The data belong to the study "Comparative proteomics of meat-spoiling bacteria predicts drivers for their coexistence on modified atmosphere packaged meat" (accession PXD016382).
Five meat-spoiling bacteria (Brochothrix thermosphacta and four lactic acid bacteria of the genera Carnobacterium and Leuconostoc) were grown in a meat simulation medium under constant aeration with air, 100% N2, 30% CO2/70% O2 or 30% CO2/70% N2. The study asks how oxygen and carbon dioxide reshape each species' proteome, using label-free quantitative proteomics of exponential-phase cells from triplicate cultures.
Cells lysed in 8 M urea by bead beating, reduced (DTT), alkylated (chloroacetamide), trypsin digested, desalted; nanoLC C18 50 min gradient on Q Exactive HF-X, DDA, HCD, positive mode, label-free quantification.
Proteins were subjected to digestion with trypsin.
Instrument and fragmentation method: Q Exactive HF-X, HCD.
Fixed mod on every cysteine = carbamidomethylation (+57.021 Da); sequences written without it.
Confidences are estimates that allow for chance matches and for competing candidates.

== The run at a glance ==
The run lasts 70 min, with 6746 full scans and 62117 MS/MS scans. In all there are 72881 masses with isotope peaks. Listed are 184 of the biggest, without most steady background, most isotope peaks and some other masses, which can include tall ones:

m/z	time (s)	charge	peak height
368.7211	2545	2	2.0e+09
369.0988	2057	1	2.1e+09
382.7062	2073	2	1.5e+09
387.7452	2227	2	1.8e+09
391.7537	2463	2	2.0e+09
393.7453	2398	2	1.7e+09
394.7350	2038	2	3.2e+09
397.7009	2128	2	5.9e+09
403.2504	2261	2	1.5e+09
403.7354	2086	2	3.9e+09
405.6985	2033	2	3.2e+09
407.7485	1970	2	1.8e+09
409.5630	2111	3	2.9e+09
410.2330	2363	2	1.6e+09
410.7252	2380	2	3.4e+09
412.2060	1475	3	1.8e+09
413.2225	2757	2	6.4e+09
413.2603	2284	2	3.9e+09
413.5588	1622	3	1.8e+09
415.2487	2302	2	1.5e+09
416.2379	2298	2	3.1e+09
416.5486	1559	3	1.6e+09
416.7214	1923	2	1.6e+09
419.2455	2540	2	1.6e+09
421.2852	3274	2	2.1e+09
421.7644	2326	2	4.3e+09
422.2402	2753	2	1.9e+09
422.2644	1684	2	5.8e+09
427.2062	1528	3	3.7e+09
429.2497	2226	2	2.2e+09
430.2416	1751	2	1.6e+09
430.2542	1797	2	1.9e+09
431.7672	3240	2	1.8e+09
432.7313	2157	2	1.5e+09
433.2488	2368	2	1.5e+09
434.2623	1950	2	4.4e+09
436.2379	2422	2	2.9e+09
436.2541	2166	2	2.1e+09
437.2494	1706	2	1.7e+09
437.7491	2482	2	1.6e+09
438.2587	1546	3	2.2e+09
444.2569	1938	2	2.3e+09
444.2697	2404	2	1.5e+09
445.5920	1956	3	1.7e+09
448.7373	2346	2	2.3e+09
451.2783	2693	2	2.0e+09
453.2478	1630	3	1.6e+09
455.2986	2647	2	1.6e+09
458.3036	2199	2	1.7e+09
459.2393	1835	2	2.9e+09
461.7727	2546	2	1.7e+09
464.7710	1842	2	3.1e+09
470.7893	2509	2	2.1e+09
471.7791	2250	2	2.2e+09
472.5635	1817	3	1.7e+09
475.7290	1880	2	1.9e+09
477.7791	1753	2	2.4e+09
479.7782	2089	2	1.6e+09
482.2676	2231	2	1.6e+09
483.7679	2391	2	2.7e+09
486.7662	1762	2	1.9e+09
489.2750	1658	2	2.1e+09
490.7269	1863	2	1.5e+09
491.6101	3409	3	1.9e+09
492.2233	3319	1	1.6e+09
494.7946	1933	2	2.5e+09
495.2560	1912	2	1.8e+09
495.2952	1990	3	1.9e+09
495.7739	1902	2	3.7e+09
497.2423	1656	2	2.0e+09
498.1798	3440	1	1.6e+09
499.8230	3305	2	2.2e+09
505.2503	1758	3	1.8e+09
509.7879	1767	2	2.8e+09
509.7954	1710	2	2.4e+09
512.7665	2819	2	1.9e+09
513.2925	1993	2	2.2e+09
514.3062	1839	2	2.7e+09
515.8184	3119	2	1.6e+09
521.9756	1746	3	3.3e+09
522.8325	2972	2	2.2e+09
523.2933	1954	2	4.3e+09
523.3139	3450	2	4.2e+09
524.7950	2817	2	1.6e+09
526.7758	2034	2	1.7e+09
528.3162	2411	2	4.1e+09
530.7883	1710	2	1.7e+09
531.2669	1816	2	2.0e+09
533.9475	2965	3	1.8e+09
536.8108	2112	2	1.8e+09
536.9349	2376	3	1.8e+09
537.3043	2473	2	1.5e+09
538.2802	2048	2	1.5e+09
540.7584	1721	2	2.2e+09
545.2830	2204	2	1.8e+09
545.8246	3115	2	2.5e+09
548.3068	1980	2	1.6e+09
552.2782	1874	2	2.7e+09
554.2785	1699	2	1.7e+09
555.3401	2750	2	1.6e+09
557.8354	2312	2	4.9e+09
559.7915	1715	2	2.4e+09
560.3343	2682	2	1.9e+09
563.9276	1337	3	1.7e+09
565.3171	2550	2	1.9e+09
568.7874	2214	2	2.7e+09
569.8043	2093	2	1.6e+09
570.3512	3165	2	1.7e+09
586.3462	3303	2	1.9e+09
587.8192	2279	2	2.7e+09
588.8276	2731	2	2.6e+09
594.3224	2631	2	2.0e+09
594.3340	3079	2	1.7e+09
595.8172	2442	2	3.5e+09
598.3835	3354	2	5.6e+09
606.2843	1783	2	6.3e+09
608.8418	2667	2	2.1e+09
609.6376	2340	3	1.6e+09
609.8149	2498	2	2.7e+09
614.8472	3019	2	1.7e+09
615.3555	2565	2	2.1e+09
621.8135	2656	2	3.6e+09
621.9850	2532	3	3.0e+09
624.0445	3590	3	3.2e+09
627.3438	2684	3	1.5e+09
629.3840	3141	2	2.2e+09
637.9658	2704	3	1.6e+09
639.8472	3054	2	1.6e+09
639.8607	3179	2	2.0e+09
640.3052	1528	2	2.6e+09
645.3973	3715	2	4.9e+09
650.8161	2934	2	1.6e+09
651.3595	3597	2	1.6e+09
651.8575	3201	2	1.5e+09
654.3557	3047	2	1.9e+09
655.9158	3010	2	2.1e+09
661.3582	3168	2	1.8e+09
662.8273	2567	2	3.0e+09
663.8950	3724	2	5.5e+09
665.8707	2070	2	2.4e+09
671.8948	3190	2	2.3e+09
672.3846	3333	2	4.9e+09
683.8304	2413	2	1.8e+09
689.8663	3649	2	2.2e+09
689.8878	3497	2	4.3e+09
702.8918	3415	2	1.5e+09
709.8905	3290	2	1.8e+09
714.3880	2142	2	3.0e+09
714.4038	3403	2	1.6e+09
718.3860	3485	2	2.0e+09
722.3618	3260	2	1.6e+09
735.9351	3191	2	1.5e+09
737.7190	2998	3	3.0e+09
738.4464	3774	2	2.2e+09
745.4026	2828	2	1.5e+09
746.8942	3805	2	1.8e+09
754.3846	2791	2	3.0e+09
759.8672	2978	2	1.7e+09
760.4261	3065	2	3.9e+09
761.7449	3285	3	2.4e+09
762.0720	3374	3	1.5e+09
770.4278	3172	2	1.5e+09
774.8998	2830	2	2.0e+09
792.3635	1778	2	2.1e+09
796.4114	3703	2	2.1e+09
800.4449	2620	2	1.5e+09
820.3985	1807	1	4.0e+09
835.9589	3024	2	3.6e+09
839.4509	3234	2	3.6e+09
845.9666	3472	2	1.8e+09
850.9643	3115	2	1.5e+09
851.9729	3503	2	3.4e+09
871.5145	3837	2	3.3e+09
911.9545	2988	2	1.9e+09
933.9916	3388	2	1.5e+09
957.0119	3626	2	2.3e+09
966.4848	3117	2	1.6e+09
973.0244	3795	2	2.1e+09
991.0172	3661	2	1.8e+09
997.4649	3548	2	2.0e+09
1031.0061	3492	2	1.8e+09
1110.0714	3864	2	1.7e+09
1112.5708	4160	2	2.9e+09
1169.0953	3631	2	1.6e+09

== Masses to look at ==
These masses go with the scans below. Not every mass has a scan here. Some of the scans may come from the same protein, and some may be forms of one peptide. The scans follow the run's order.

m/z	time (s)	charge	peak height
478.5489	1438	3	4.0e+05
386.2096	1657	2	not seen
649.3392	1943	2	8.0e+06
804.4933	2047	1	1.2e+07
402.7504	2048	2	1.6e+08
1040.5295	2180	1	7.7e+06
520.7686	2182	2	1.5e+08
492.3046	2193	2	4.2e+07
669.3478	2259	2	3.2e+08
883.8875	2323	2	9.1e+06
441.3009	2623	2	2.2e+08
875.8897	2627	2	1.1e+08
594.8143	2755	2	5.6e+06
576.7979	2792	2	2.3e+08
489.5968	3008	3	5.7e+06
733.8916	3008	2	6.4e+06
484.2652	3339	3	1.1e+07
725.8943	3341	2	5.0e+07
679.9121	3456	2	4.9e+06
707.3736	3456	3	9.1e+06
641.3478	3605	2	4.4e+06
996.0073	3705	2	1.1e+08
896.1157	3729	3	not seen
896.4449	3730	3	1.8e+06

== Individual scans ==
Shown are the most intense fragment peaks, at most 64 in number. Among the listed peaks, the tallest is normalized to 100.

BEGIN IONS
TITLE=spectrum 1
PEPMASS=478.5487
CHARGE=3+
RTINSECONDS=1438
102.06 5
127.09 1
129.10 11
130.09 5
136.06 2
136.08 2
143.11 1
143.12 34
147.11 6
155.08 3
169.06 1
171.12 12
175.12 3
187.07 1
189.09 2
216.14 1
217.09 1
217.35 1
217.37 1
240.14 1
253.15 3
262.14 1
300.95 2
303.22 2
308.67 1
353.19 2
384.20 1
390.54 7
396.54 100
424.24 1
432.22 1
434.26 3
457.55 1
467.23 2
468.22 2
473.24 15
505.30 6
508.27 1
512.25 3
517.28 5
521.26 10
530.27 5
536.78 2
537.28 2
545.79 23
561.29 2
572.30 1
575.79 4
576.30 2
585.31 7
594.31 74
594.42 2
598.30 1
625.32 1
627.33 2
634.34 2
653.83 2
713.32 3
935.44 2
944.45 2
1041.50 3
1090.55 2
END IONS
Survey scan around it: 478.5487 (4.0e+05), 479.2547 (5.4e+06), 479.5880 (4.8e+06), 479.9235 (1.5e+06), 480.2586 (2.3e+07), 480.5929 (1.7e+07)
Marked peaks: nothing assigned
Sequence: unassigned

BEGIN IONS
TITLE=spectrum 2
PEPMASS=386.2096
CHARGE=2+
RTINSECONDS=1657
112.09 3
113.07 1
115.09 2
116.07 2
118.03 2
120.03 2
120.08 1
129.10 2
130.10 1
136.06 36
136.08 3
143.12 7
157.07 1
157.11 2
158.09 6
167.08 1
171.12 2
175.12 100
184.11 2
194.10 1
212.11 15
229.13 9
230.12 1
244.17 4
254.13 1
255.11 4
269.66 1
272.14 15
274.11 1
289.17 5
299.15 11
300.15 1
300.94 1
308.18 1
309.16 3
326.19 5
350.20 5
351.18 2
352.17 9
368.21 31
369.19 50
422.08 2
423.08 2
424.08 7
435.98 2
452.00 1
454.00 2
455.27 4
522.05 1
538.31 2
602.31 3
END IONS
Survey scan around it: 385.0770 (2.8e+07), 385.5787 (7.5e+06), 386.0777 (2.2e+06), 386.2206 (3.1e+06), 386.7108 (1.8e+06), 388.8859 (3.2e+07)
Marked peaks: nothing assigned
Sequence: none found

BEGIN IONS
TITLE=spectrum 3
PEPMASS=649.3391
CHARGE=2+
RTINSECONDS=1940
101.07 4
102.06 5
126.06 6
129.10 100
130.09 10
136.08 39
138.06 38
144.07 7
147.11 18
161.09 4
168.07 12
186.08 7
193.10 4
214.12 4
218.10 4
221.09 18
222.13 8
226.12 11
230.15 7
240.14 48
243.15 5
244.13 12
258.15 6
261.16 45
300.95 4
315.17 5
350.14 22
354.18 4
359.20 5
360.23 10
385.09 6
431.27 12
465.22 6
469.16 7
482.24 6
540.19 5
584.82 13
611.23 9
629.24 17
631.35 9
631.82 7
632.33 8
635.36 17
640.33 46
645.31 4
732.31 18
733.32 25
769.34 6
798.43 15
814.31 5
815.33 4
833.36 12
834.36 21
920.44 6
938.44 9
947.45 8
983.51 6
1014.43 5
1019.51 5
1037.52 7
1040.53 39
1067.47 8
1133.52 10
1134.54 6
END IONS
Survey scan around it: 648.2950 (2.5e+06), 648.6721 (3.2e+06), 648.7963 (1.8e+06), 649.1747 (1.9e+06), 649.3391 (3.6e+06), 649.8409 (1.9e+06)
Marked peaks: 147.11 [y(1)], 261.16 [y(2)], 360.23 [y(3)], 431.27 [y(4)], 635.36 [y(6)], 798.43 [y(7)], 983.51 [y(9)], 1040.53 [y(10)], 584.82 [y(11)(2+)], 258.15 [b(2)], 315.17 [b(3)], 1037.52 [b(10)], 129.10 [y(1)-H2O], 130.09 [y(1)-NH3], 244.13 [y(2)-NH3], 240.14 [b(2)-H2O], 354.18 [b(4)-H2O], 482.24 [b(5)-H2O], 645.31 [b(6)-H2O], 920.44 [b(9)-H2O], 1019.51 [b(10)-H2O], 1134.54 [b(11)-NH3], 102.06 [a(1)], 230.15 [a(2)], 640.33 [precursor-H2O(2+)], 193.10 [YG-CO internal], 214.12 [VN internal], 221.09 [YG internal], 101.07 [immonium Q], 136.08 [immonium Y]
Sequence: EKGGQYGFAVNK (firm, 99%)
From: Amino acid ABC transporter substrate-binding protein/permease (MX635_01295, A0A5F0MVD8)

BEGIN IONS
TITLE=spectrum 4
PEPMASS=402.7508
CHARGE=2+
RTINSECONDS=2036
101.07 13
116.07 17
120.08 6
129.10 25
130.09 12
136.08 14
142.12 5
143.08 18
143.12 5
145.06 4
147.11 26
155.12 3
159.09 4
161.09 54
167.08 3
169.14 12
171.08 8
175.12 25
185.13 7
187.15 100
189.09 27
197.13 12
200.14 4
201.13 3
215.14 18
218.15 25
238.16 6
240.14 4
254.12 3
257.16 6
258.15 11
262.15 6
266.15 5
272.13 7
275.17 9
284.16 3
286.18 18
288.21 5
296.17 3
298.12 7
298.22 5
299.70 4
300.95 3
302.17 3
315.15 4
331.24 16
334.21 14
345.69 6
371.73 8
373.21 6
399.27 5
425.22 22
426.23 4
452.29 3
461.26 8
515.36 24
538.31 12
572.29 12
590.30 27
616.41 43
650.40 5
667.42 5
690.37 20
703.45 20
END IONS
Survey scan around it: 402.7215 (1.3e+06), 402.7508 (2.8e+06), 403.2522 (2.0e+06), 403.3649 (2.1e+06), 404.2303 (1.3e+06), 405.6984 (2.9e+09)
Marked peaks: 147.11 [y(1)], 218.15 [y(2)], 331.24 [y(3)], 515.36 [y(5)], 616.41 [y(6)], 703.45 [y(7)], 189.09 [b(2)], 129.10 [y(1)-H2O], 130.09 [y(1)-NH3], 200.14 [y(2)-H2O], 201.13 [y(2)-NH3], 299.70 [y(6)-H2O(2+)], 171.08 [b(2)-H2O], 272.13 [b(3)-H2O], 161.09 [a(2)], 284.16 [STL-H2O internal], 286.18 [TLA internal], 298.22 [LAL internal], 302.17 [STL internal], 373.21 [STLA internal], 399.27 [TLAL internal]
Sequence: TSTLALAK (firm, 99%)
From: Amino acid ABC transporter substrate-binding protein/permease (MX635_01295, A0A5F0MVD8)

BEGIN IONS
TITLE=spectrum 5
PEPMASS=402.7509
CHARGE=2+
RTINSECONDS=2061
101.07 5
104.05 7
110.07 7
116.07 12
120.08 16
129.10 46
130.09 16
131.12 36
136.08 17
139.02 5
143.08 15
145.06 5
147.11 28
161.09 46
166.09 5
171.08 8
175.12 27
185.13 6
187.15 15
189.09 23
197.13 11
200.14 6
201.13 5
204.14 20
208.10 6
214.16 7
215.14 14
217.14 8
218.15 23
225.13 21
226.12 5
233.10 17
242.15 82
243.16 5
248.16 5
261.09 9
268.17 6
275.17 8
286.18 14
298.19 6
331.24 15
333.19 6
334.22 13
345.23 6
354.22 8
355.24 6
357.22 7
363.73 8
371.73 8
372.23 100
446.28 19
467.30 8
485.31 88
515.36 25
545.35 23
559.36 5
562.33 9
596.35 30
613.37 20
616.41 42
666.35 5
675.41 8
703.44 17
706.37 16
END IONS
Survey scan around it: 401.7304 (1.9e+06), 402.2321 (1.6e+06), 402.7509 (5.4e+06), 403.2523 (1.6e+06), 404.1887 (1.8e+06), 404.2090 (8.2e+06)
Same precursor as scan 4 and at about the same time. Recurring here: that scan's b(2), y(1), y(2), y(3), y(5), y(6) and y(7).
Marked peaks: 147.11 [y(1)], 218.15 [y(2)], 331.24 [y(3)], 515.36 [y(5)], 616.41 [y(6)], 703.44 [y(7)], 189.09 [b(2)], 129.10 [y(1)-H2O], 130.09 [y(1)-NH3], 200.14 [y(2)-H2O], 201.13 [y(2)-NH3], 171.08 [b(2)-H2O], 161.09 [a(2)], 268.17 [TLA-H2O internal], 286.18 [TLA internal]
Sequence: TSTLALAK (firm, 99%)
From: Amino acid ABC transporter substrate-binding protein/permease (MX635_01295, A0A5F0MVD8)

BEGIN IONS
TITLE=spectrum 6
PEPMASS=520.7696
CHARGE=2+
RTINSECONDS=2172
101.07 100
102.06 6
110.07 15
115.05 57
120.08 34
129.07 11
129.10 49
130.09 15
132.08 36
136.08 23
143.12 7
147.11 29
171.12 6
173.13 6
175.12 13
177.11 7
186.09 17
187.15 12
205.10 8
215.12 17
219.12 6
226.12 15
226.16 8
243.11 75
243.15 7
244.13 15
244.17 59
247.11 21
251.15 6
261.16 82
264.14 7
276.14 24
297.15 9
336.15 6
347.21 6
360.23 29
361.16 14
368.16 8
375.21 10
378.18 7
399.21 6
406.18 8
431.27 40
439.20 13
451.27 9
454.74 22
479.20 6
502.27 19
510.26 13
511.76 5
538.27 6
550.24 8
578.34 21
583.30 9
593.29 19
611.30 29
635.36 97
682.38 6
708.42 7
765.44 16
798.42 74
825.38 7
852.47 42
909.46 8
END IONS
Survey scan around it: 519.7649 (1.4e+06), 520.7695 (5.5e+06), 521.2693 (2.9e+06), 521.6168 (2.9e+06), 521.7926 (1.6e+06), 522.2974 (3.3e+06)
Relative to scan 3, this peptide measures about 257.14 Da lighter. Recurring here: scan 3's y(1), y(2), y(3), y(4), y(6) and y(7).
Marked peaks: 147.11 [y(1)], 261.16 [y(2)], 360.23 [y(3)], 431.27 [y(4)], 578.34 [y(5)], 635.36 [y(6)], 798.42 [y(7)], 115.05 [b(2)], 243.11 [b(3)], 406.18 [b(4)], 129.10 [y(1)-H2O], 130.09 [y(1)-NH3], 243.15 [y(2)-H2O], 244.13 [y(2)-NH3], 909.46 [y(8)-NH3], 215.12 [a(3)], 378.18 [a(4)], 511.76 [precursor-H2O(2+)], 143.12 [AV-CO internal], 171.12 [AV internal], 177.11 [GF-CO internal], 186.09 [GQ internal], 205.10 [GF internal], 219.12 [FA internal], 276.14 [GFA internal], 368.16 [YGF internal], 375.21 [GFAV internal], 439.20 [YGFA internal], 101.07 [immonium Q], 120.08 [immonium F], 136.08 [immonium Y]
Sequence: GGQYGFAVNK (firm, 99%)
From: Amino acid ABC transporter substrate-binding protein/permease (MX635_01295, A0A5F0MVD8)

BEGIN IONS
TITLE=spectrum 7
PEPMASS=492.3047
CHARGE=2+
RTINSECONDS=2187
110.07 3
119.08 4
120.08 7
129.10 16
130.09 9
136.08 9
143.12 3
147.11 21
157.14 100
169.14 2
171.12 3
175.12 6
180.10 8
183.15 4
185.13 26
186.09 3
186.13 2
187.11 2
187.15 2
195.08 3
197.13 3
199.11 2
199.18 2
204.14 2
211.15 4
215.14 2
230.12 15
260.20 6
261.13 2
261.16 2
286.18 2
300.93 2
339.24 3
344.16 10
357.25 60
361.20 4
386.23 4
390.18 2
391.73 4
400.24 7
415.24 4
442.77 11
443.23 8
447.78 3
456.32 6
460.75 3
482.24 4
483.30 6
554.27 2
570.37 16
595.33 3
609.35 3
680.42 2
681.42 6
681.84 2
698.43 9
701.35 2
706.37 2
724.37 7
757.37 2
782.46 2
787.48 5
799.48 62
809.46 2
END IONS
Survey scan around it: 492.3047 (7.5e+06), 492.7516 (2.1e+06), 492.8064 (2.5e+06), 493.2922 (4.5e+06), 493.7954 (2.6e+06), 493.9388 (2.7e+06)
Marked peaks: 147.11 [y(1)], 260.20 [y(2)], 357.25 [y(3)], 456.32 [y(4)], 570.37 [y(5)], 698.43 [y(6)], 799.48 [y(7)], 400.24 [y(7)(2+)], 185.13 [b(2)], 286.18 [b(3)], 129.10 [y(1)-H2O], 130.09 [y(1)-NH3], 339.24 [y(3)-H2O], 391.73 [y(7)-NH3(2+)], 447.78 [y(8)-H2O(2+)], 609.35 [b(6)-H2O], 157.14 [a(2)], 483.30 [precursor-H2O(2+)], 169.14 [VP-CO internal], 183.15 [PL-CO internal], 187.15 [IT-CO internal], 197.13 [VP internal], 211.15 [PL internal], 215.14 [IT internal], 230.12 [TQ internal], 344.16 [TQN internal], 443.23 [TQNV internal]
Sequence: AITQNVPLK (firm, 99%)
From: Amino acid ABC transporter substrate-binding protein/permease (MX635_01295, A0A5F0MVD8)

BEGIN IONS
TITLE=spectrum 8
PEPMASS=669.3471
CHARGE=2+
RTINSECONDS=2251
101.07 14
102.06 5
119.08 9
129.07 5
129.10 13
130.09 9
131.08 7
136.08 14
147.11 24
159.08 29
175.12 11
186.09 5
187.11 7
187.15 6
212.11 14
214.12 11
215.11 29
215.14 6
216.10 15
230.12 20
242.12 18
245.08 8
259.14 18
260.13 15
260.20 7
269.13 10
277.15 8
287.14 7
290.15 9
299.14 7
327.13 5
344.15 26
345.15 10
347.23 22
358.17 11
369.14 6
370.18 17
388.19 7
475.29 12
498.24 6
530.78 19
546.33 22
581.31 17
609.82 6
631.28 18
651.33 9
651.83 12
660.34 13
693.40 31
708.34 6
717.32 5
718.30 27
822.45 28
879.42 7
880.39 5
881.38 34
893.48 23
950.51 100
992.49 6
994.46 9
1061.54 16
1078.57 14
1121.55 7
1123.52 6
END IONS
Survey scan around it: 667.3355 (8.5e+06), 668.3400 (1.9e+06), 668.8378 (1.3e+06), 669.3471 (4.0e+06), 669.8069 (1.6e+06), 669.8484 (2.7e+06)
Marked peaks: 147.11 [y(1)], 260.20 [y(2)], 347.23 [y(3)], 475.29 [y(4)], 546.33 [y(5)], 693.40 [y(6)], 822.45 [y(7)], 893.48 [y(8)], 950.51 [y(9)], 1078.57 [y(10)], 159.08 [b(2)], 260.13 [b(3)], 388.19 [b(4)], 129.10 [y(1)-H2O], 130.09 [y(1)-NH3], 1061.54 [y(10)-NH3], 530.78 [y(10)-H2O(2+)], 581.31 [y(11)-H2O(2+)], 609.82 [y(12)-H2O(2+)], 242.12 [b(3)-H2O], 370.18 [b(4)-H2O], 498.24 [b(6)-H2O], 131.08 [a(2)], 660.34 [precursor-H2O(2+)], 129.07 [GA internal], 186.09 [QG internal], 212.11 [TQ-H2O internal], 216.10 [QS internal], 230.12 [TQ internal], 269.13 [GTQ-H2O internal], 287.14 [GTQ internal], 101.07 [immonium Q], 102.06 [immonium E]
Sequence: TGTQGAEFAQSIK (firm, 99%)
From: Amino acid ABC transporter substrate-binding protein/permease (MX635_01295, A0A5F0MVD8)

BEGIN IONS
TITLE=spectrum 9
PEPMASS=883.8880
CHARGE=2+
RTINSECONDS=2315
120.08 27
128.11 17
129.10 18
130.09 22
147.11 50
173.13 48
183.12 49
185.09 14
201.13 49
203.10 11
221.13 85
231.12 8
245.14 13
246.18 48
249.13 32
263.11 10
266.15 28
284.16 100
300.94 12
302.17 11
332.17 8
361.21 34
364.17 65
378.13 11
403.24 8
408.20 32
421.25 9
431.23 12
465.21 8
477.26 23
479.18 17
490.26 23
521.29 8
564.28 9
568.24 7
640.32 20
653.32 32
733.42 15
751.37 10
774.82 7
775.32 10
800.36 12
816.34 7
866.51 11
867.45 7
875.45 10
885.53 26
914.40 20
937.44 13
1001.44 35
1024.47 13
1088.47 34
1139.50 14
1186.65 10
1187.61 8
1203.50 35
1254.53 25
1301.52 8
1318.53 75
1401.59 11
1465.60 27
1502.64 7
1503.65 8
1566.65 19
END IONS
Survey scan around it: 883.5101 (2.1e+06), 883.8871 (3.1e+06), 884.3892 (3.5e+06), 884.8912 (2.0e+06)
Marked peaks: 147.11 [y(1)], 246.18 [y(2)], 361.21 [y(3)], 490.26 [y(4)], 653.32 [y(5)], 800.36 [y(6)], 914.40 [y(7)], 1001.44 [y(8)], 1088.47 [y(9)], 1203.50 [y(10)], 1318.53 [y(11)], 1465.60 [y(12)], 1566.65 [y(13)], 201.13 [b(2)], 302.17 [b(3)], 564.28 [b(5)], 129.10 [y(1)-H2O], 130.09 [y(1)-NH3], 937.44 [y(8)-CH4SO], 1024.47 [y(9)-CH4SO], 1139.50 [y(10)-CH4SO], 1254.53 [y(11)-CH4SO], 1401.59 [y(12)-CH4SO], 1502.64 [y(13)-CH4SO], 774.82 [y(13)-H2O(2+)], 183.12 [b(2)-H2O], 284.16 [b(3)-H2O], 431.23 [b(4)-H2O], 173.13 [a(2)], 221.13 [TF-CO internal], 231.12 [TF-H2O internal], 249.13 [TF internal], 263.11 [FD internal], 378.13 [FDD internal], 465.21 [TTFD internal], 479.18 [TFDD internal], 120.08 [immonium F], 775.32 [y(13)-H2O(2+) isotope], 1503.65 [y(13)-CH4SO isotope]
Sequence: VTTFDDSSNM(ox)YEDVK (firm, 99%)
From: Amino acid ABC transporter substrate-binding protein/permease (MX635_01295, A0A5F0MVD8)

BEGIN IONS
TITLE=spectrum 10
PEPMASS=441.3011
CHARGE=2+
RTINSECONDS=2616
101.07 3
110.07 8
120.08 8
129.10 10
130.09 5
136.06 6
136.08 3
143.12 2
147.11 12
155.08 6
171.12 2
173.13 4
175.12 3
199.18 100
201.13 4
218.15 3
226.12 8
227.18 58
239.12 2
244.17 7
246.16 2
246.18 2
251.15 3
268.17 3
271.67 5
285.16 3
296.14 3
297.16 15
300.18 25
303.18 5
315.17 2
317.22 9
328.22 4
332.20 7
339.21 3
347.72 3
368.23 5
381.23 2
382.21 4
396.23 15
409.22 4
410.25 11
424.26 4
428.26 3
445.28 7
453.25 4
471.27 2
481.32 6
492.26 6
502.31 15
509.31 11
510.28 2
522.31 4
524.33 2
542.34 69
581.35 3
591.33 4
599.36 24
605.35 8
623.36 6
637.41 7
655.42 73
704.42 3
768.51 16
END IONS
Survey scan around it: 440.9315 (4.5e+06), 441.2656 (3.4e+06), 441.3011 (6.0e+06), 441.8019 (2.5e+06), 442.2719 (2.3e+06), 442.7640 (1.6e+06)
Marked peaks: 147.11 [y(1)], 246.18 [y(2)], 317.22 [y(3)], 445.28 [y(4)], 542.34 [y(5)], 271.67 [y(5)(2+)], 655.42 [y(6)], 328.22 [y(6)(2+)], 768.51 [y(7)], 227.18 [b(2)], 129.10 [y(1)-H2O], 130.09 [y(1)-NH3], 428.26 [y(4)-NH3], 199.18 [a(2)], 226.12 [PQ internal], 297.16 [PQA internal], 339.21 [LPQ internal], 396.23 [PQAV internal], 410.25 [LPQA internal], 101.07 [immonium Q]
Sequence: IILPQAVK (firm, 99%)
From: Amino acid ABC transporter substrate-binding protein/permease (MX635_01295, A0A5F0MVD8)
Likely co-fragmented peptide: LGTHLTVPGINAK [z=3] - 171.12 [b(2)], 218.15 [y(2)], 332.20 [y(3)], 409.22 [b(4)], 502.31 [y(5)], 522.31 [b(5)], 599.36 [y(6)], 623.36 [b(6)]

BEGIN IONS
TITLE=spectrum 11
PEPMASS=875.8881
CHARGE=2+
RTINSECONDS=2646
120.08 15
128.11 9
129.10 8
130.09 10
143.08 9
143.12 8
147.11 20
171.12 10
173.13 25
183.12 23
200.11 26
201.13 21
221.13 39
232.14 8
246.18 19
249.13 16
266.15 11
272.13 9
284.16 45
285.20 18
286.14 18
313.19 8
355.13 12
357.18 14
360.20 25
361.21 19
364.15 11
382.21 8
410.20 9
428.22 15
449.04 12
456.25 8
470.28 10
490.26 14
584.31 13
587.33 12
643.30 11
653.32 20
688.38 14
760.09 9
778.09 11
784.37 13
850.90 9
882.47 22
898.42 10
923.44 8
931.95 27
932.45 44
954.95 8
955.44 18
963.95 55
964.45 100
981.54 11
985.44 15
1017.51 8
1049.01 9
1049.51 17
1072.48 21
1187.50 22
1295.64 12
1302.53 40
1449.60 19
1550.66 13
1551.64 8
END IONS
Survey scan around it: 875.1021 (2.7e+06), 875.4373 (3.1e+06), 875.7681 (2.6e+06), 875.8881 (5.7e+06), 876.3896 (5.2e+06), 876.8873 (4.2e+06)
Against scan 9, this peptide measures about 16.00 Da lighter. Recurring here: that scan's b(2), y(1), y(2), y(3), y(4) and y(5). Moved by the same mass: scan 9's y(6) to 784.37, y(7) to 898.42, y(8) to 985.44, y(9) to 1072.48, y(10) to 1187.50.
Marked peaks: 147.11 [y(1)], 246.18 [y(2)], 361.21 [y(3)], 490.26 [y(4)], 653.32 [y(5)], 784.37 [y(6)], 898.42 [y(7)], 985.44 [y(8)], 1072.48 [y(9)], 1187.50 [y(10)], 1302.53 [y(11)], 1449.60 [y(12)], 1550.66 [y(13)], 201.13 [b(2)], 129.10 [y(1)-H2O], 130.09 [y(1)-NH3], 183.12 [b(2)-H2O], 284.16 [b(3)-H2O], 173.13 [a(2)], 364.15 [TFD internal], 120.08 [immonium F]
Sequence: VTTFDDSSNMYEDVK (firm, 99%)
From: Amino acid ABC transporter substrate-binding protein/permease (MX635_01295, A0A5F0MVD8)

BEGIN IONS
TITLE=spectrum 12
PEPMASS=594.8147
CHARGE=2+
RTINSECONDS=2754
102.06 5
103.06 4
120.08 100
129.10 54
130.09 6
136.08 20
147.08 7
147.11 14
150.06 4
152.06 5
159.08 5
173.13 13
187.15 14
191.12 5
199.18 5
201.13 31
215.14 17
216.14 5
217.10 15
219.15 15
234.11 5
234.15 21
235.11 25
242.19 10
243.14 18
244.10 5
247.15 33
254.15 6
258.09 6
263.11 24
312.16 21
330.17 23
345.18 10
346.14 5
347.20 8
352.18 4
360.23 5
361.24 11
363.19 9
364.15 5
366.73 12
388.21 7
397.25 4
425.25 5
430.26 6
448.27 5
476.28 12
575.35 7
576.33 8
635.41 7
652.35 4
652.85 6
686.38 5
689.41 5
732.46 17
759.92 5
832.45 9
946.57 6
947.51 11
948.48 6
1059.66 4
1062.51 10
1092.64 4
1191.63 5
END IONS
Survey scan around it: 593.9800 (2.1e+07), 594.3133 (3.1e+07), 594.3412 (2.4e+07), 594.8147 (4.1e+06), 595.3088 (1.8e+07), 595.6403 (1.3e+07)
Marked peaks: 147.11 [y(1)], 689.41 [y(7)], 244.10 [b(2)], 130.09 [y(1)-NH3], 102.06 [a(1)]
Sequence: ENAGQLMAGLGK (tentative, 40%)
From: Amino acid ABC transporter substrate-binding protein/permease (MX635_01295, A0A5F0MVD8), if the peptide is right

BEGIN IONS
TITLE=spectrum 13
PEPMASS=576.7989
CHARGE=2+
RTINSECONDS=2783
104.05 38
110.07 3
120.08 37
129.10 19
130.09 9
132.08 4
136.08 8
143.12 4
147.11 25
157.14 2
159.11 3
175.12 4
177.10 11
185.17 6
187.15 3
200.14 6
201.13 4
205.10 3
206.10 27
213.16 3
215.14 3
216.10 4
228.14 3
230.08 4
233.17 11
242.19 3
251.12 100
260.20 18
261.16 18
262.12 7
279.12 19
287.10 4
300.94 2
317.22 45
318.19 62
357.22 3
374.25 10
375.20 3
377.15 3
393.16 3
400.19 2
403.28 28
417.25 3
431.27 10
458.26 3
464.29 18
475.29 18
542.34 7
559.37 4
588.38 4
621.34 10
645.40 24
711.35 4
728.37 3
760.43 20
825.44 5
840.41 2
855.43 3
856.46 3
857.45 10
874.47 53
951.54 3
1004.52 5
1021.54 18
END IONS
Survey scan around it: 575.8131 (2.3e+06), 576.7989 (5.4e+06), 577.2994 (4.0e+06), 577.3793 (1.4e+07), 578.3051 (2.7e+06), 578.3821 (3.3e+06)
Marked peaks: 147.11 [y(1)], 260.20 [y(2)], 374.25 [y(3)], 475.29 [y(4)], 588.38 [y(5)], 645.40 [y(6)], 760.43 [y(7)], 874.47 [y(8)], 1021.54 [y(9)], 279.12 [b(2)], 393.16 [b(3)], 129.10 [y(1)-H2O], 130.09 [y(1)-NH3], 242.19 [y(2)-H2O], 357.22 [y(3)-NH3], 458.26 [y(4)-NH3], 856.46 [y(8)-H2O], 857.45 [y(8)-NH3], 1004.52 [y(9)-NH3], 251.12 [a(2)], 187.15 [LT-CO internal], 200.14 [NL-CO internal], 215.14 [LT internal], 216.10 [TN internal], 228.14 [NL internal], 230.08 [ND internal], 262.12 [FN internal], 287.10 [NDG internal], 377.15 [FND internal], 400.19 [NDGL internal], 104.05 [immonium M], 120.08 [immonium F]
Sequence: MFNDGLTNLK (firm, 99%)
From: Amino acid ABC transporter substrate-binding protein/permease (MX635_01295, A0A5F0MVD8)

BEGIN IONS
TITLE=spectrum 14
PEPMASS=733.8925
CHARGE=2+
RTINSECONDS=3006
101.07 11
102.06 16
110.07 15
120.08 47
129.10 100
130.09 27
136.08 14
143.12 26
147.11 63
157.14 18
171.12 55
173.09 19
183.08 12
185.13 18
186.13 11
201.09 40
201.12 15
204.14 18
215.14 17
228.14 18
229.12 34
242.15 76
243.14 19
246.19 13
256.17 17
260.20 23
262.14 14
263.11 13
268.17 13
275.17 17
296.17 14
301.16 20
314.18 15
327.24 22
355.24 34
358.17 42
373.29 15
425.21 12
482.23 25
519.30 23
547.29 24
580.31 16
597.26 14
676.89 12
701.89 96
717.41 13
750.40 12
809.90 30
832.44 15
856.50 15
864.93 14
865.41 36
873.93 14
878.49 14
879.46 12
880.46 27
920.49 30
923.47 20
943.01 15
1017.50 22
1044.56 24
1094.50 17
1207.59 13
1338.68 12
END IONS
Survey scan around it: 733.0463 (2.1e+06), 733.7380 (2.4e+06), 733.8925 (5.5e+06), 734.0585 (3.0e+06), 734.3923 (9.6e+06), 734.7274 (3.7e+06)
Marked peaks: 147.11 [y(1)], 260.20 [y(2)], 373.29 [y(3)], 920.49 [y(8)], 1338.68 [y(12)], 186.13 [b(2)], 301.16 [b(3)], 547.29 [b(5)], 717.41 [b(7)], 832.44 [b(8)], 1094.50 [b(10)], 1207.59 [b(11)], 129.10 [y(1)-H2O], 130.09 [y(1)-NH3], 519.30 [a(5)], 701.89 [precursor-CH4SO(2+)], 120.08 [immonium F]
Sequence: KGDFVGIDM(ox)DLLK (firm, 99%)
From: Amino acid ABC transporter substrate-binding protein/permease (MX635_01295, A0A5F0MVD8)

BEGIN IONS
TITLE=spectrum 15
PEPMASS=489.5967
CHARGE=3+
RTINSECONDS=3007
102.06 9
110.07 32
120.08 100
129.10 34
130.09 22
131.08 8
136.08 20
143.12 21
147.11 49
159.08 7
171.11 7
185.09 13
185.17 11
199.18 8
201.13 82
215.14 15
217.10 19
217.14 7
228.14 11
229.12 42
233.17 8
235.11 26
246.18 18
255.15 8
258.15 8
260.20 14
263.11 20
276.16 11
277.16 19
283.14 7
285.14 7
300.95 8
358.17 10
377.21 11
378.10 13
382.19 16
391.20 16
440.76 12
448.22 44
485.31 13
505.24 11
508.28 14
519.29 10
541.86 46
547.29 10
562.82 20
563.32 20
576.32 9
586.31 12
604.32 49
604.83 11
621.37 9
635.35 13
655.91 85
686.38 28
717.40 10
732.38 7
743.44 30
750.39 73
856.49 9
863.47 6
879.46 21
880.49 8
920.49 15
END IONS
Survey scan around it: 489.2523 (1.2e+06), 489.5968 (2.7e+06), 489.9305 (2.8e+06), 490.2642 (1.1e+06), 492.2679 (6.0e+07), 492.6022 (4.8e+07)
The same neutral mass as scan 14, at another charge and at about the same time. The peaks in common include that scan's b(5), b(7), y(1), y(2) and y(8).
Marked peaks: 147.11 [y(1)], 260.20 [y(2)], 635.35 [y(5)], 863.47 [y(7)], 920.49 [y(8)], 448.22 [b(4)], 547.29 [b(5)], 604.32 [b(6)], 717.40 [b(7)], 129.10 [y(1)-H2O], 130.09 [y(1)-NH3], 686.38 [y(6)-CH4SO], 856.49 [y(8)-CH4SO], 283.14 [b(3)-H2O], 586.31 [b(6)-H2O], 576.32 [a(6)], 378.10 [DM(ox)D internal], 120.08 [immonium F]
Sequence: KGDFVGIDM(ox)DLLK (firm, 99%)
From: Amino acid ABC transporter substrate-binding protein/permease (MX635_01295, A0A5F0MVD8)

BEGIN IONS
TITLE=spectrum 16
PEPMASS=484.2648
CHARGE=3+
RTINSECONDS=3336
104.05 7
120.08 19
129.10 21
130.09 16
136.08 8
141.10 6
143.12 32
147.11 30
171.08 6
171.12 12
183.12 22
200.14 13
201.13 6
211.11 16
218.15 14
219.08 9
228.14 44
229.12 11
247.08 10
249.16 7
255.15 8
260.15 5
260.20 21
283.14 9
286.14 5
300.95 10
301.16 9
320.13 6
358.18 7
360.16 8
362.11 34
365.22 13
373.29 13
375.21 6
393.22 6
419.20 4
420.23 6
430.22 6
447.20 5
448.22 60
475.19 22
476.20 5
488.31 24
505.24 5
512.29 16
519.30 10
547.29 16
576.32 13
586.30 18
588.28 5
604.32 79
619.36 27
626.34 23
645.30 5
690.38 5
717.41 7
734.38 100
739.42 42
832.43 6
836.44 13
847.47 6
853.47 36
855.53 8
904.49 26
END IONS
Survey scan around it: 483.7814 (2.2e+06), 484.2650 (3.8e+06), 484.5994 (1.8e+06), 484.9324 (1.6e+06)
Compared with scan 15, this peptide measures about 16.00 Da lighter. Recurring here: scan 15's b(4), b(5), b(6), b(7), y(1) and y(2). Moved by the same mass: that scan's y(5) to 619.36, y(7) to 847.47, y(8) to 904.49.
Marked peaks: 147.11 [y(1)], 260.20 [y(2)], 373.29 [y(3)], 488.31 [y(4)], 619.36 [y(5)], 734.38 [y(6)], 847.47 [y(7)], 904.49 [y(8)], 301.16 [b(3)], 448.22 [b(4)], 547.29 [b(5)], 604.32 [b(6)], 717.41 [b(7)], 832.43 [b(8)], 129.10 [y(1)-H2O], 130.09 [y(1)-NH3], 283.14 [b(3)-H2O], 430.22 [b(4)-H2O], 586.30 [b(6)-H2O], 420.23 [a(4)], 519.30 [a(5)], 576.32 [a(6)], 143.12 [GI-CO internal], 171.12 [GI internal], 201.13 [ID-CO internal], 219.08 [DM-CO internal], 229.12 [ID internal], 247.08 [DM internal], 286.14 [GID internal], 320.13 [GDF internal], 360.16 [IDM internal], 362.11 [DMD internal], 419.20 [GDFV internal], 475.19 [IDMD internal], 104.05 [immonium M], 120.08 [immonium F]
Sequence: KGDFVGIDMDLLK (firm, 99%)
From: Amino acid ABC transporter substrate-binding protein/permease (MX635_01295, A0A5F0MVD8)

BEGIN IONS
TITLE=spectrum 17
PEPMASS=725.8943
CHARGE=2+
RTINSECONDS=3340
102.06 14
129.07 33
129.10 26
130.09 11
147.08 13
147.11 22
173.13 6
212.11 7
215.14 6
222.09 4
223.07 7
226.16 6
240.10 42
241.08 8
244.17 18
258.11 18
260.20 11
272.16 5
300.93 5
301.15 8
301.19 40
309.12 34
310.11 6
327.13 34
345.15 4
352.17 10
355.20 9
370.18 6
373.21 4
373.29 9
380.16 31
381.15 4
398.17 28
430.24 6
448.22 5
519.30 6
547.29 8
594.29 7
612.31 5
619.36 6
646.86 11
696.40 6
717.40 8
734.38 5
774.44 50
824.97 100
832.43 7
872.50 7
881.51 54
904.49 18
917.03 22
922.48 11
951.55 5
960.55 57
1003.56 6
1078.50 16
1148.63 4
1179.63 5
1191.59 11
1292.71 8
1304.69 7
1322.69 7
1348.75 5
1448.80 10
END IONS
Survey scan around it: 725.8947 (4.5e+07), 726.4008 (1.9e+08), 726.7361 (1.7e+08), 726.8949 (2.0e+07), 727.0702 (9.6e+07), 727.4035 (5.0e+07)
Same neutral mass as scan 16, in a different charge state and at about the same time. Recurring here: scan 16's b(7), b(8), y(1), y(2), y(3), y(5), y(6) and y(8).
Marked peaks: 147.11 [y(1)], 260.20 [y(2)], 373.29 [y(3)], 619.36 [y(5)], 734.38 [y(6)], 904.49 [y(8)], 1003.56 [y(9)], 1322.69 [y(12)], 301.15 [b(3)], 448.22 [b(4)], 547.29 [b(5)], 717.40 [b(7)], 832.43 [b(8)], 1078.50 [b(10)], 1191.59 [b(11)], 129.10 [y(1)-H2O], 130.09 [y(1)-NH3], 519.30 [a(5)]
Sequence: KGDFVGIDMDLLK (firm, 99%)
From: Amino acid ABC transporter substrate-binding protein/permease (MX635_01295, A0A5F0MVD8)

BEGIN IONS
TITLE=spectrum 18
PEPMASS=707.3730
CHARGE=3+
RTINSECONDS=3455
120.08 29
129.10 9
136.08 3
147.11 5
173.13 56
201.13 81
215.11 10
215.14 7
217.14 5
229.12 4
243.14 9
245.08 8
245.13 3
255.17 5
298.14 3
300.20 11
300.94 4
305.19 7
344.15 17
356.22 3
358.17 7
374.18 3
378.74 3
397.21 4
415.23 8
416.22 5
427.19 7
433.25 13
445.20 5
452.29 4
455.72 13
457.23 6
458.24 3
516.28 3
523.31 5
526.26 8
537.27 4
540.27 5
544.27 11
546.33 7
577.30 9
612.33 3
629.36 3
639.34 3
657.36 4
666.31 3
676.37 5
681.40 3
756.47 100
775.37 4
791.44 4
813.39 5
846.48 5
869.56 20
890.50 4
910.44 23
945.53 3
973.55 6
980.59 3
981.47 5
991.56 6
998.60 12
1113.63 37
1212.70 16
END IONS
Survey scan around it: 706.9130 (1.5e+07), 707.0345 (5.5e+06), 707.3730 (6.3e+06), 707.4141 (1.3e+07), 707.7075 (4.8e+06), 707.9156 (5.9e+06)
Marked peaks: 147.11 [y(1)], 537.27 [y(4)], 666.31 [y(5)], 813.39 [y(6)], 910.44 [y(7)], 455.72 [y(7)(2+)], 791.44 [b(7)], 890.50 [b(8)], 991.56 [b(9)], 129.10 [y(1)-H2O], 973.55 [b(9)-H2O], 120.08 [immonium F], 136.08 [immonium Y]
Sequence: KYIIGTDVTFAPFEFQDK as its M+1 isotope (firm, 99%)
From: Amino acid ABC transporter substrate-binding protein/permease (MX635_01295, A0A5F0MVD8)

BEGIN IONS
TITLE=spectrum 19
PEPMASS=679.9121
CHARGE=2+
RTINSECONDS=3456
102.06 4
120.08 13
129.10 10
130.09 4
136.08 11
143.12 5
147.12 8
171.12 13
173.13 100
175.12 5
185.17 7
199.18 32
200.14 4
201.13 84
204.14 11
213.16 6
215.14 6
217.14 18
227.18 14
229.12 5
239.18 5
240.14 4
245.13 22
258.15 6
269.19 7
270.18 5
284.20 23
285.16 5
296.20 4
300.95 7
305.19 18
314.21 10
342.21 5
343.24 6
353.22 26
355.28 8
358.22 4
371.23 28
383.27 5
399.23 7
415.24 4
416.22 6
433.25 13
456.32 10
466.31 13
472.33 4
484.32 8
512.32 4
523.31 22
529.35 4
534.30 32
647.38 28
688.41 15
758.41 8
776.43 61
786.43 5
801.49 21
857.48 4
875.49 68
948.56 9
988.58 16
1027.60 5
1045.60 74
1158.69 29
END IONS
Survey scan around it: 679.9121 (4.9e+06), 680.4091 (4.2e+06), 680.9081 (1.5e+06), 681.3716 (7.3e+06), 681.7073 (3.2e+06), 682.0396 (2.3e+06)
Marked peaks: 147.12 [y(1)], 204.14 [y(2)], 305.19 [y(3)], 433.25 [y(4)], 534.30 [y(5)], 647.38 [y(6)], 776.43 [y(7)], 875.49 [y(8)], 988.58 [y(9)], 1045.60 [y(10)], 1158.69 [y(11)], 201.13 [b(2)], 314.21 [b(3)], 371.23 [b(4)], 484.32 [b(5)], 129.10 [y(1)-H2O], 130.09 [y(1)-NH3], 415.24 [y(4)-H2O], 416.22 [y(4)-NH3], 758.41 [y(7)-H2O], 1027.60 [y(10)-H2O], 296.20 [b(3)-H2O], 353.22 [b(4)-H2O], 466.31 [b(5)-H2O], 173.13 [a(2)], 343.24 [a(4)], 456.32 [a(5)], 143.12 [IG-CO internal], 171.12 [IG internal], 185.17 [LV-CO internal], 199.18 [II-CO internal], 213.16 [LV internal], 215.14 [LT internal], 227.18 [II internal], 229.12 [VE internal], 270.18 [GLV internal], 284.20 [IIG internal], 342.21 [LVE internal], 383.27 [IGLV internal], 399.23 [GLVE internal], 102.06 [immonium E]
Sequence: SIIGLVELTQTGK (firm, 99%)
From: Amino acid ABC transporter substrate-binding protein/permease (MX635_01295, A0A5F0MVD8)

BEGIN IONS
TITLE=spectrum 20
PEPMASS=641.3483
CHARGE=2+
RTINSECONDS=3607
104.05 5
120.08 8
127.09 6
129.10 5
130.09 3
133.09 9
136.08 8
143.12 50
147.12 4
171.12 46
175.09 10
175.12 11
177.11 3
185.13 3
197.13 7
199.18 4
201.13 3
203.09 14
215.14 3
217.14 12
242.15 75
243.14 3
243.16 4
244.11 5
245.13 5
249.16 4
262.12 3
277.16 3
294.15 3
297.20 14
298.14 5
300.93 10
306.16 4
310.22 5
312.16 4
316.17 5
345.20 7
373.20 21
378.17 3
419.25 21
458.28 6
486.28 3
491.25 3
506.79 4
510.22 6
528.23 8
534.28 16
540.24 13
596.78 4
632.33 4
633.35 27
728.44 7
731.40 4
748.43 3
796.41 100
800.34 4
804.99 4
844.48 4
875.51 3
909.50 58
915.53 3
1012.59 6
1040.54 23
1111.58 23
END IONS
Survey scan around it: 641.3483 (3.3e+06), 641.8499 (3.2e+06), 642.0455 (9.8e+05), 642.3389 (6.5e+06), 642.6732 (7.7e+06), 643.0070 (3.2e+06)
Marked peaks: 175.12 [y(1)], 306.16 [y(2)], 419.25 [y(3)], 534.28 [y(4)], 633.35 [y(5)], 796.41 [y(6)], 909.50 [y(7)], 1040.54 [y(8)], 1111.58 [y(9)], 171.12 [b(2)], 242.15 [b(3)], 373.20 [b(4)], 486.28 [b(5)], 143.12 [a(2)], 345.20 [a(4)], 458.28 [a(5)], 175.09 [AM-CO internal], 185.13 [IA internal], 203.09 [AM internal], 217.14 [MI-CO internal], 245.13 [MI internal], 249.16 [IY-CO internal], 277.16 [IY internal], 316.17 [IAM internal], 378.17 [YVD internal], 104.05 [immonium M], 136.08 [immonium Y]
Sequence: GIAMIYVDIMR (firm, 99%)
From: Amino acid ABC transporter substrate-binding protein/permease (MX635_01295, A0A5F0MVD8)

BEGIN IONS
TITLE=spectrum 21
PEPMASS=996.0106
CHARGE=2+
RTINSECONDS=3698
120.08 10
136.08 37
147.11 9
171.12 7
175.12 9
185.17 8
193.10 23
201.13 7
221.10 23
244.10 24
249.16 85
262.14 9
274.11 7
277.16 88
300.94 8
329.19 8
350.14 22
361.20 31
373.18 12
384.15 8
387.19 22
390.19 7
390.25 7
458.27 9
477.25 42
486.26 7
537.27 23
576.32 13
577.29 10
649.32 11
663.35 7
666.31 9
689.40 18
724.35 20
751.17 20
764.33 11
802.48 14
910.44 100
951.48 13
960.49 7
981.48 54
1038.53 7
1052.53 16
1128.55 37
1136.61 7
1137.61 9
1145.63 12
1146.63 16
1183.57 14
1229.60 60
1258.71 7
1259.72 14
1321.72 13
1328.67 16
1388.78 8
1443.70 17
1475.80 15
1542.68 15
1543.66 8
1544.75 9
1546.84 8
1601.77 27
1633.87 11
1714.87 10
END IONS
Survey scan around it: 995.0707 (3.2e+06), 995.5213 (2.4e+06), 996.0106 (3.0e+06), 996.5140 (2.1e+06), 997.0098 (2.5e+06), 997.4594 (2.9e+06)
Marked peaks: 147.11 [y(1)], 262.14 [y(2)], 537.27 [y(4)], 666.31 [y(5)], 910.44 [y(7)], 981.48 [y(8)], 1128.55 [y(9)], 1229.60 [y(10)], 1328.67 [y(11)], 1443.70 [y(12)], 1544.75 [y(13)], 1601.77 [y(14)], 1714.87 [y(15)], 277.16 [b(2)], 663.35 [b(6)], 373.18 [y(3)-NH3], 249.16 [a(2)], 171.12 [IG internal], 201.13 [VT internal], 244.10 [QD internal], 274.11 [GTD internal], 387.19 [IGTD internal], 764.33 [PFEFQD internal], 120.08 [immonium F], 136.08 [immonium Y]
Sequence: YIIGTDVTFAPFEFQDK (firm, 99%)
From: Amino acid ABC transporter substrate-binding protein/permease (MX635_01295, A0A5F0MVD8)

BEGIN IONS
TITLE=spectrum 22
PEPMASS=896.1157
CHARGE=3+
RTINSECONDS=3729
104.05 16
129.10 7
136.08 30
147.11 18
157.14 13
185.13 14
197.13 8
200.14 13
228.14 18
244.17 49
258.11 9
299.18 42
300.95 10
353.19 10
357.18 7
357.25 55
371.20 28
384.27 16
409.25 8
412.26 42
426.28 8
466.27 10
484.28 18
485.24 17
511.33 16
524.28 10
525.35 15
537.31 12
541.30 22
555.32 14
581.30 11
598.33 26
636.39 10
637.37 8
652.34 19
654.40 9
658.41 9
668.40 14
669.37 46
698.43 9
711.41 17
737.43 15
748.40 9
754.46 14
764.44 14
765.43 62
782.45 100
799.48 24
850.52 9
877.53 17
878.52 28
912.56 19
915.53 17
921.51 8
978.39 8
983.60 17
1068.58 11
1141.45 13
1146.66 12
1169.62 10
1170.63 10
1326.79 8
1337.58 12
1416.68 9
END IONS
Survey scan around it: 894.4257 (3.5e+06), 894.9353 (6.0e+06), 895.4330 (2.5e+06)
Marked peaks: 147.11 [y(1)], 357.25 [y(3)], 698.43 [y(6)], 799.48 [y(7)], 912.56 [y(8)], 983.60 [y(9)], 1146.66 [y(10)], 978.39 [b(10)], 1141.45 [b(11)], 1337.58 [b(13)], 129.10 [y(1)-H2O], 782.45 [y(7)-NH3], 258.11 [DAA internal], 104.05 [immonium M], 136.08 [immonium Y]
Sequence: AGNSDAAFEDYPVMAYAITQNVPLK as its M+1 isotope (good, 90%)
From: Amino acid ABC transporter substrate-binding protein/permease (MX635_01295, A0A5F0MVD8)

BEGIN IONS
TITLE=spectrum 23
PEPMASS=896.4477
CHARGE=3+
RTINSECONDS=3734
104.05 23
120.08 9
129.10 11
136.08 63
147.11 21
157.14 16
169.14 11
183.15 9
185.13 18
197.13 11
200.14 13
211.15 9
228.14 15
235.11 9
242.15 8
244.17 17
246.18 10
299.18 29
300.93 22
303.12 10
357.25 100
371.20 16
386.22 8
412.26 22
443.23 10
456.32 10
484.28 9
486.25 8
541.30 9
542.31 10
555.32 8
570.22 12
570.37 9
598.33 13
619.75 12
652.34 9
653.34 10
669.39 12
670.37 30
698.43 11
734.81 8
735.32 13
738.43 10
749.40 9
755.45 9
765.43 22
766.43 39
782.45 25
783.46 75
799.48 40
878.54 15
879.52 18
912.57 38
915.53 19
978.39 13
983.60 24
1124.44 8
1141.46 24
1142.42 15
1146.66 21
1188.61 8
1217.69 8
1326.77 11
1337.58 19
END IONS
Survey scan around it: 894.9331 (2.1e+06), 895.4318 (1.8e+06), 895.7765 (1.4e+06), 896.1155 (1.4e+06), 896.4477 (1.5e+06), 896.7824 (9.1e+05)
Marked peaks: 147.11 [y(1)], 357.25 [y(3)], 456.32 [y(4)], 570.37 [y(5)], 698.43 [y(6)], 799.48 [y(7)], 912.57 [y(8)], 983.60 [y(9)], 1146.66 [y(10)], 1217.69 [y(11)], 978.39 [b(10)], 1141.46 [b(11)], 1337.58 [b(13)], 129.10 [y(1)-H2O], 782.45 [y(7)-NH3], 570.22 [b(7)-NH3], 1124.44 [b(11)-NH3], 157.14 [AI-CO internal], 169.14 [PV-CO internal], 183.15 [PL-CO internal], 185.13 [AI internal], 197.13 [PV internal], 211.15 [PL internal], 235.11 [AY internal], 443.23 [TQNV internal], 104.05 [immonium M], 120.08 [immonium F], 136.08 [immonium Y], 783.46 [y(7)-NH3 isotope]
Sequence: AGNSDAAFEDYPVMAYAITQNVPLK as its M+2 isotope (firm, 99%)
From: Amino acid ABC transporter substrate-binding protein/permease (MX635_01295, A0A5F0MVD8)

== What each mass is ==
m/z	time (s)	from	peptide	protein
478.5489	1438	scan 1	unknown	-
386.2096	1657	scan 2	unknown	-
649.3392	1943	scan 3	EKGGQYGFAVNK	Amino acid ABC transporter substrate-binding protein/permease (A0A5F0MVD8)
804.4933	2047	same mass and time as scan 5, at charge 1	TSTLALAK	Amino acid ABC transporter substrate-binding protein/permease (A0A5F0MVD8)
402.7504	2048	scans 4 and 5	TSTLALAK	Amino acid ABC transporter substrate-binding protein/permease (A0A5F0MVD8)
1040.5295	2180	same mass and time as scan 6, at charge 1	GGQYGFAVNK	Amino acid ABC transporter substrate-binding protein/permease (A0A5F0MVD8)
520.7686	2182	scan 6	GGQYGFAVNK	Amino acid ABC transporter substrate-binding protein/permease (A0A5F0MVD8)
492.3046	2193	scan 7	AITQNVPLK	Amino acid ABC transporter substrate-binding protein/permease (A0A5F0MVD8)
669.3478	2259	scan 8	TGTQGAEFAQSIK	Amino acid ABC transporter substrate-binding protein/permease (A0A5F0MVD8)
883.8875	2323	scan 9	VTTFDDSSNM(ox)YEDVK	Amino acid ABC transporter substrate-binding protein/permease (A0A5F0MVD8)
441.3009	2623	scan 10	IILPQAVK	Amino acid ABC transporter substrate-binding protein/permease (A0A5F0MVD8)
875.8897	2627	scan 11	VTTFDDSSNMYEDVK	Amino acid ABC transporter substrate-binding protein/permease (A0A5F0MVD8)
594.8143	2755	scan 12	ENAGQLMAGLGK (only a guess)	Amino acid ABC transporter substrate-binding protein/permease (A0A5F0MVD8), if the peptide is right
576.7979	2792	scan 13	MFNDGLTNLK	Amino acid ABC transporter substrate-binding protein/permease (A0A5F0MVD8)
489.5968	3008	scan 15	KGDFVGIDM(ox)DLLK	Amino acid ABC transporter substrate-binding protein/permease (A0A5F0MVD8)
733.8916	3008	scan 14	KGDFVGIDM(ox)DLLK	Amino acid ABC transporter substrate-binding protein/permease (A0A5F0MVD8)
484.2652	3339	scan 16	KGDFVGIDMDLLK	Amino acid ABC transporter substrate-binding protein/permease (A0A5F0MVD8)
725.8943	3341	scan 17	KGDFVGIDMDLLK	Amino acid ABC transporter substrate-binding protein/permease (A0A5F0MVD8)
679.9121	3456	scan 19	SIIGLVELTQTGK	Amino acid ABC transporter substrate-binding protein/permease (A0A5F0MVD8)
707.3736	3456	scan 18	KYIIGTDVTFAPFEFQDK as its M+1 isotope	Amino acid ABC transporter substrate-binding protein/permease (A0A5F0MVD8)
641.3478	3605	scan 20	GIAMIYVDIMR	Amino acid ABC transporter substrate-binding protein/permease (A0A5F0MVD8)
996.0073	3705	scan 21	YIIGTDVTFAPFEFQDK	Amino acid ABC transporter substrate-binding protein/permease (A0A5F0MVD8)
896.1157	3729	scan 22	AGNSDAAFEDYPVMAYAITQNVPLK as its M+1 isotope	Amino acid ABC transporter substrate-binding protein/permease (A0A5F0MVD8)
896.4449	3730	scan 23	AGNSDAAFEDYPVMAYAITQNVPLK as its M+2 isotope	Amino acid ABC transporter substrate-binding protein/permease (A0A5F0MVD8)

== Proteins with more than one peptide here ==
- Scans 3, 4, 5, 6, 7, 8, 9, 10, 11, 13, 14, 15, 16, 17, 18, 19, 20, 21, 22 and 23: 14 peptides of Amino acid ABC transporter substrate-binding protein/permease (MX635_01295, A0A5F0MVD8). These scans cover residues 36-66, 149-161, 168-207, 213-224, 233-242, 265-272, 316-326, 400-407 and 428-440 of its 480 residues. Scan 12 may belong here too.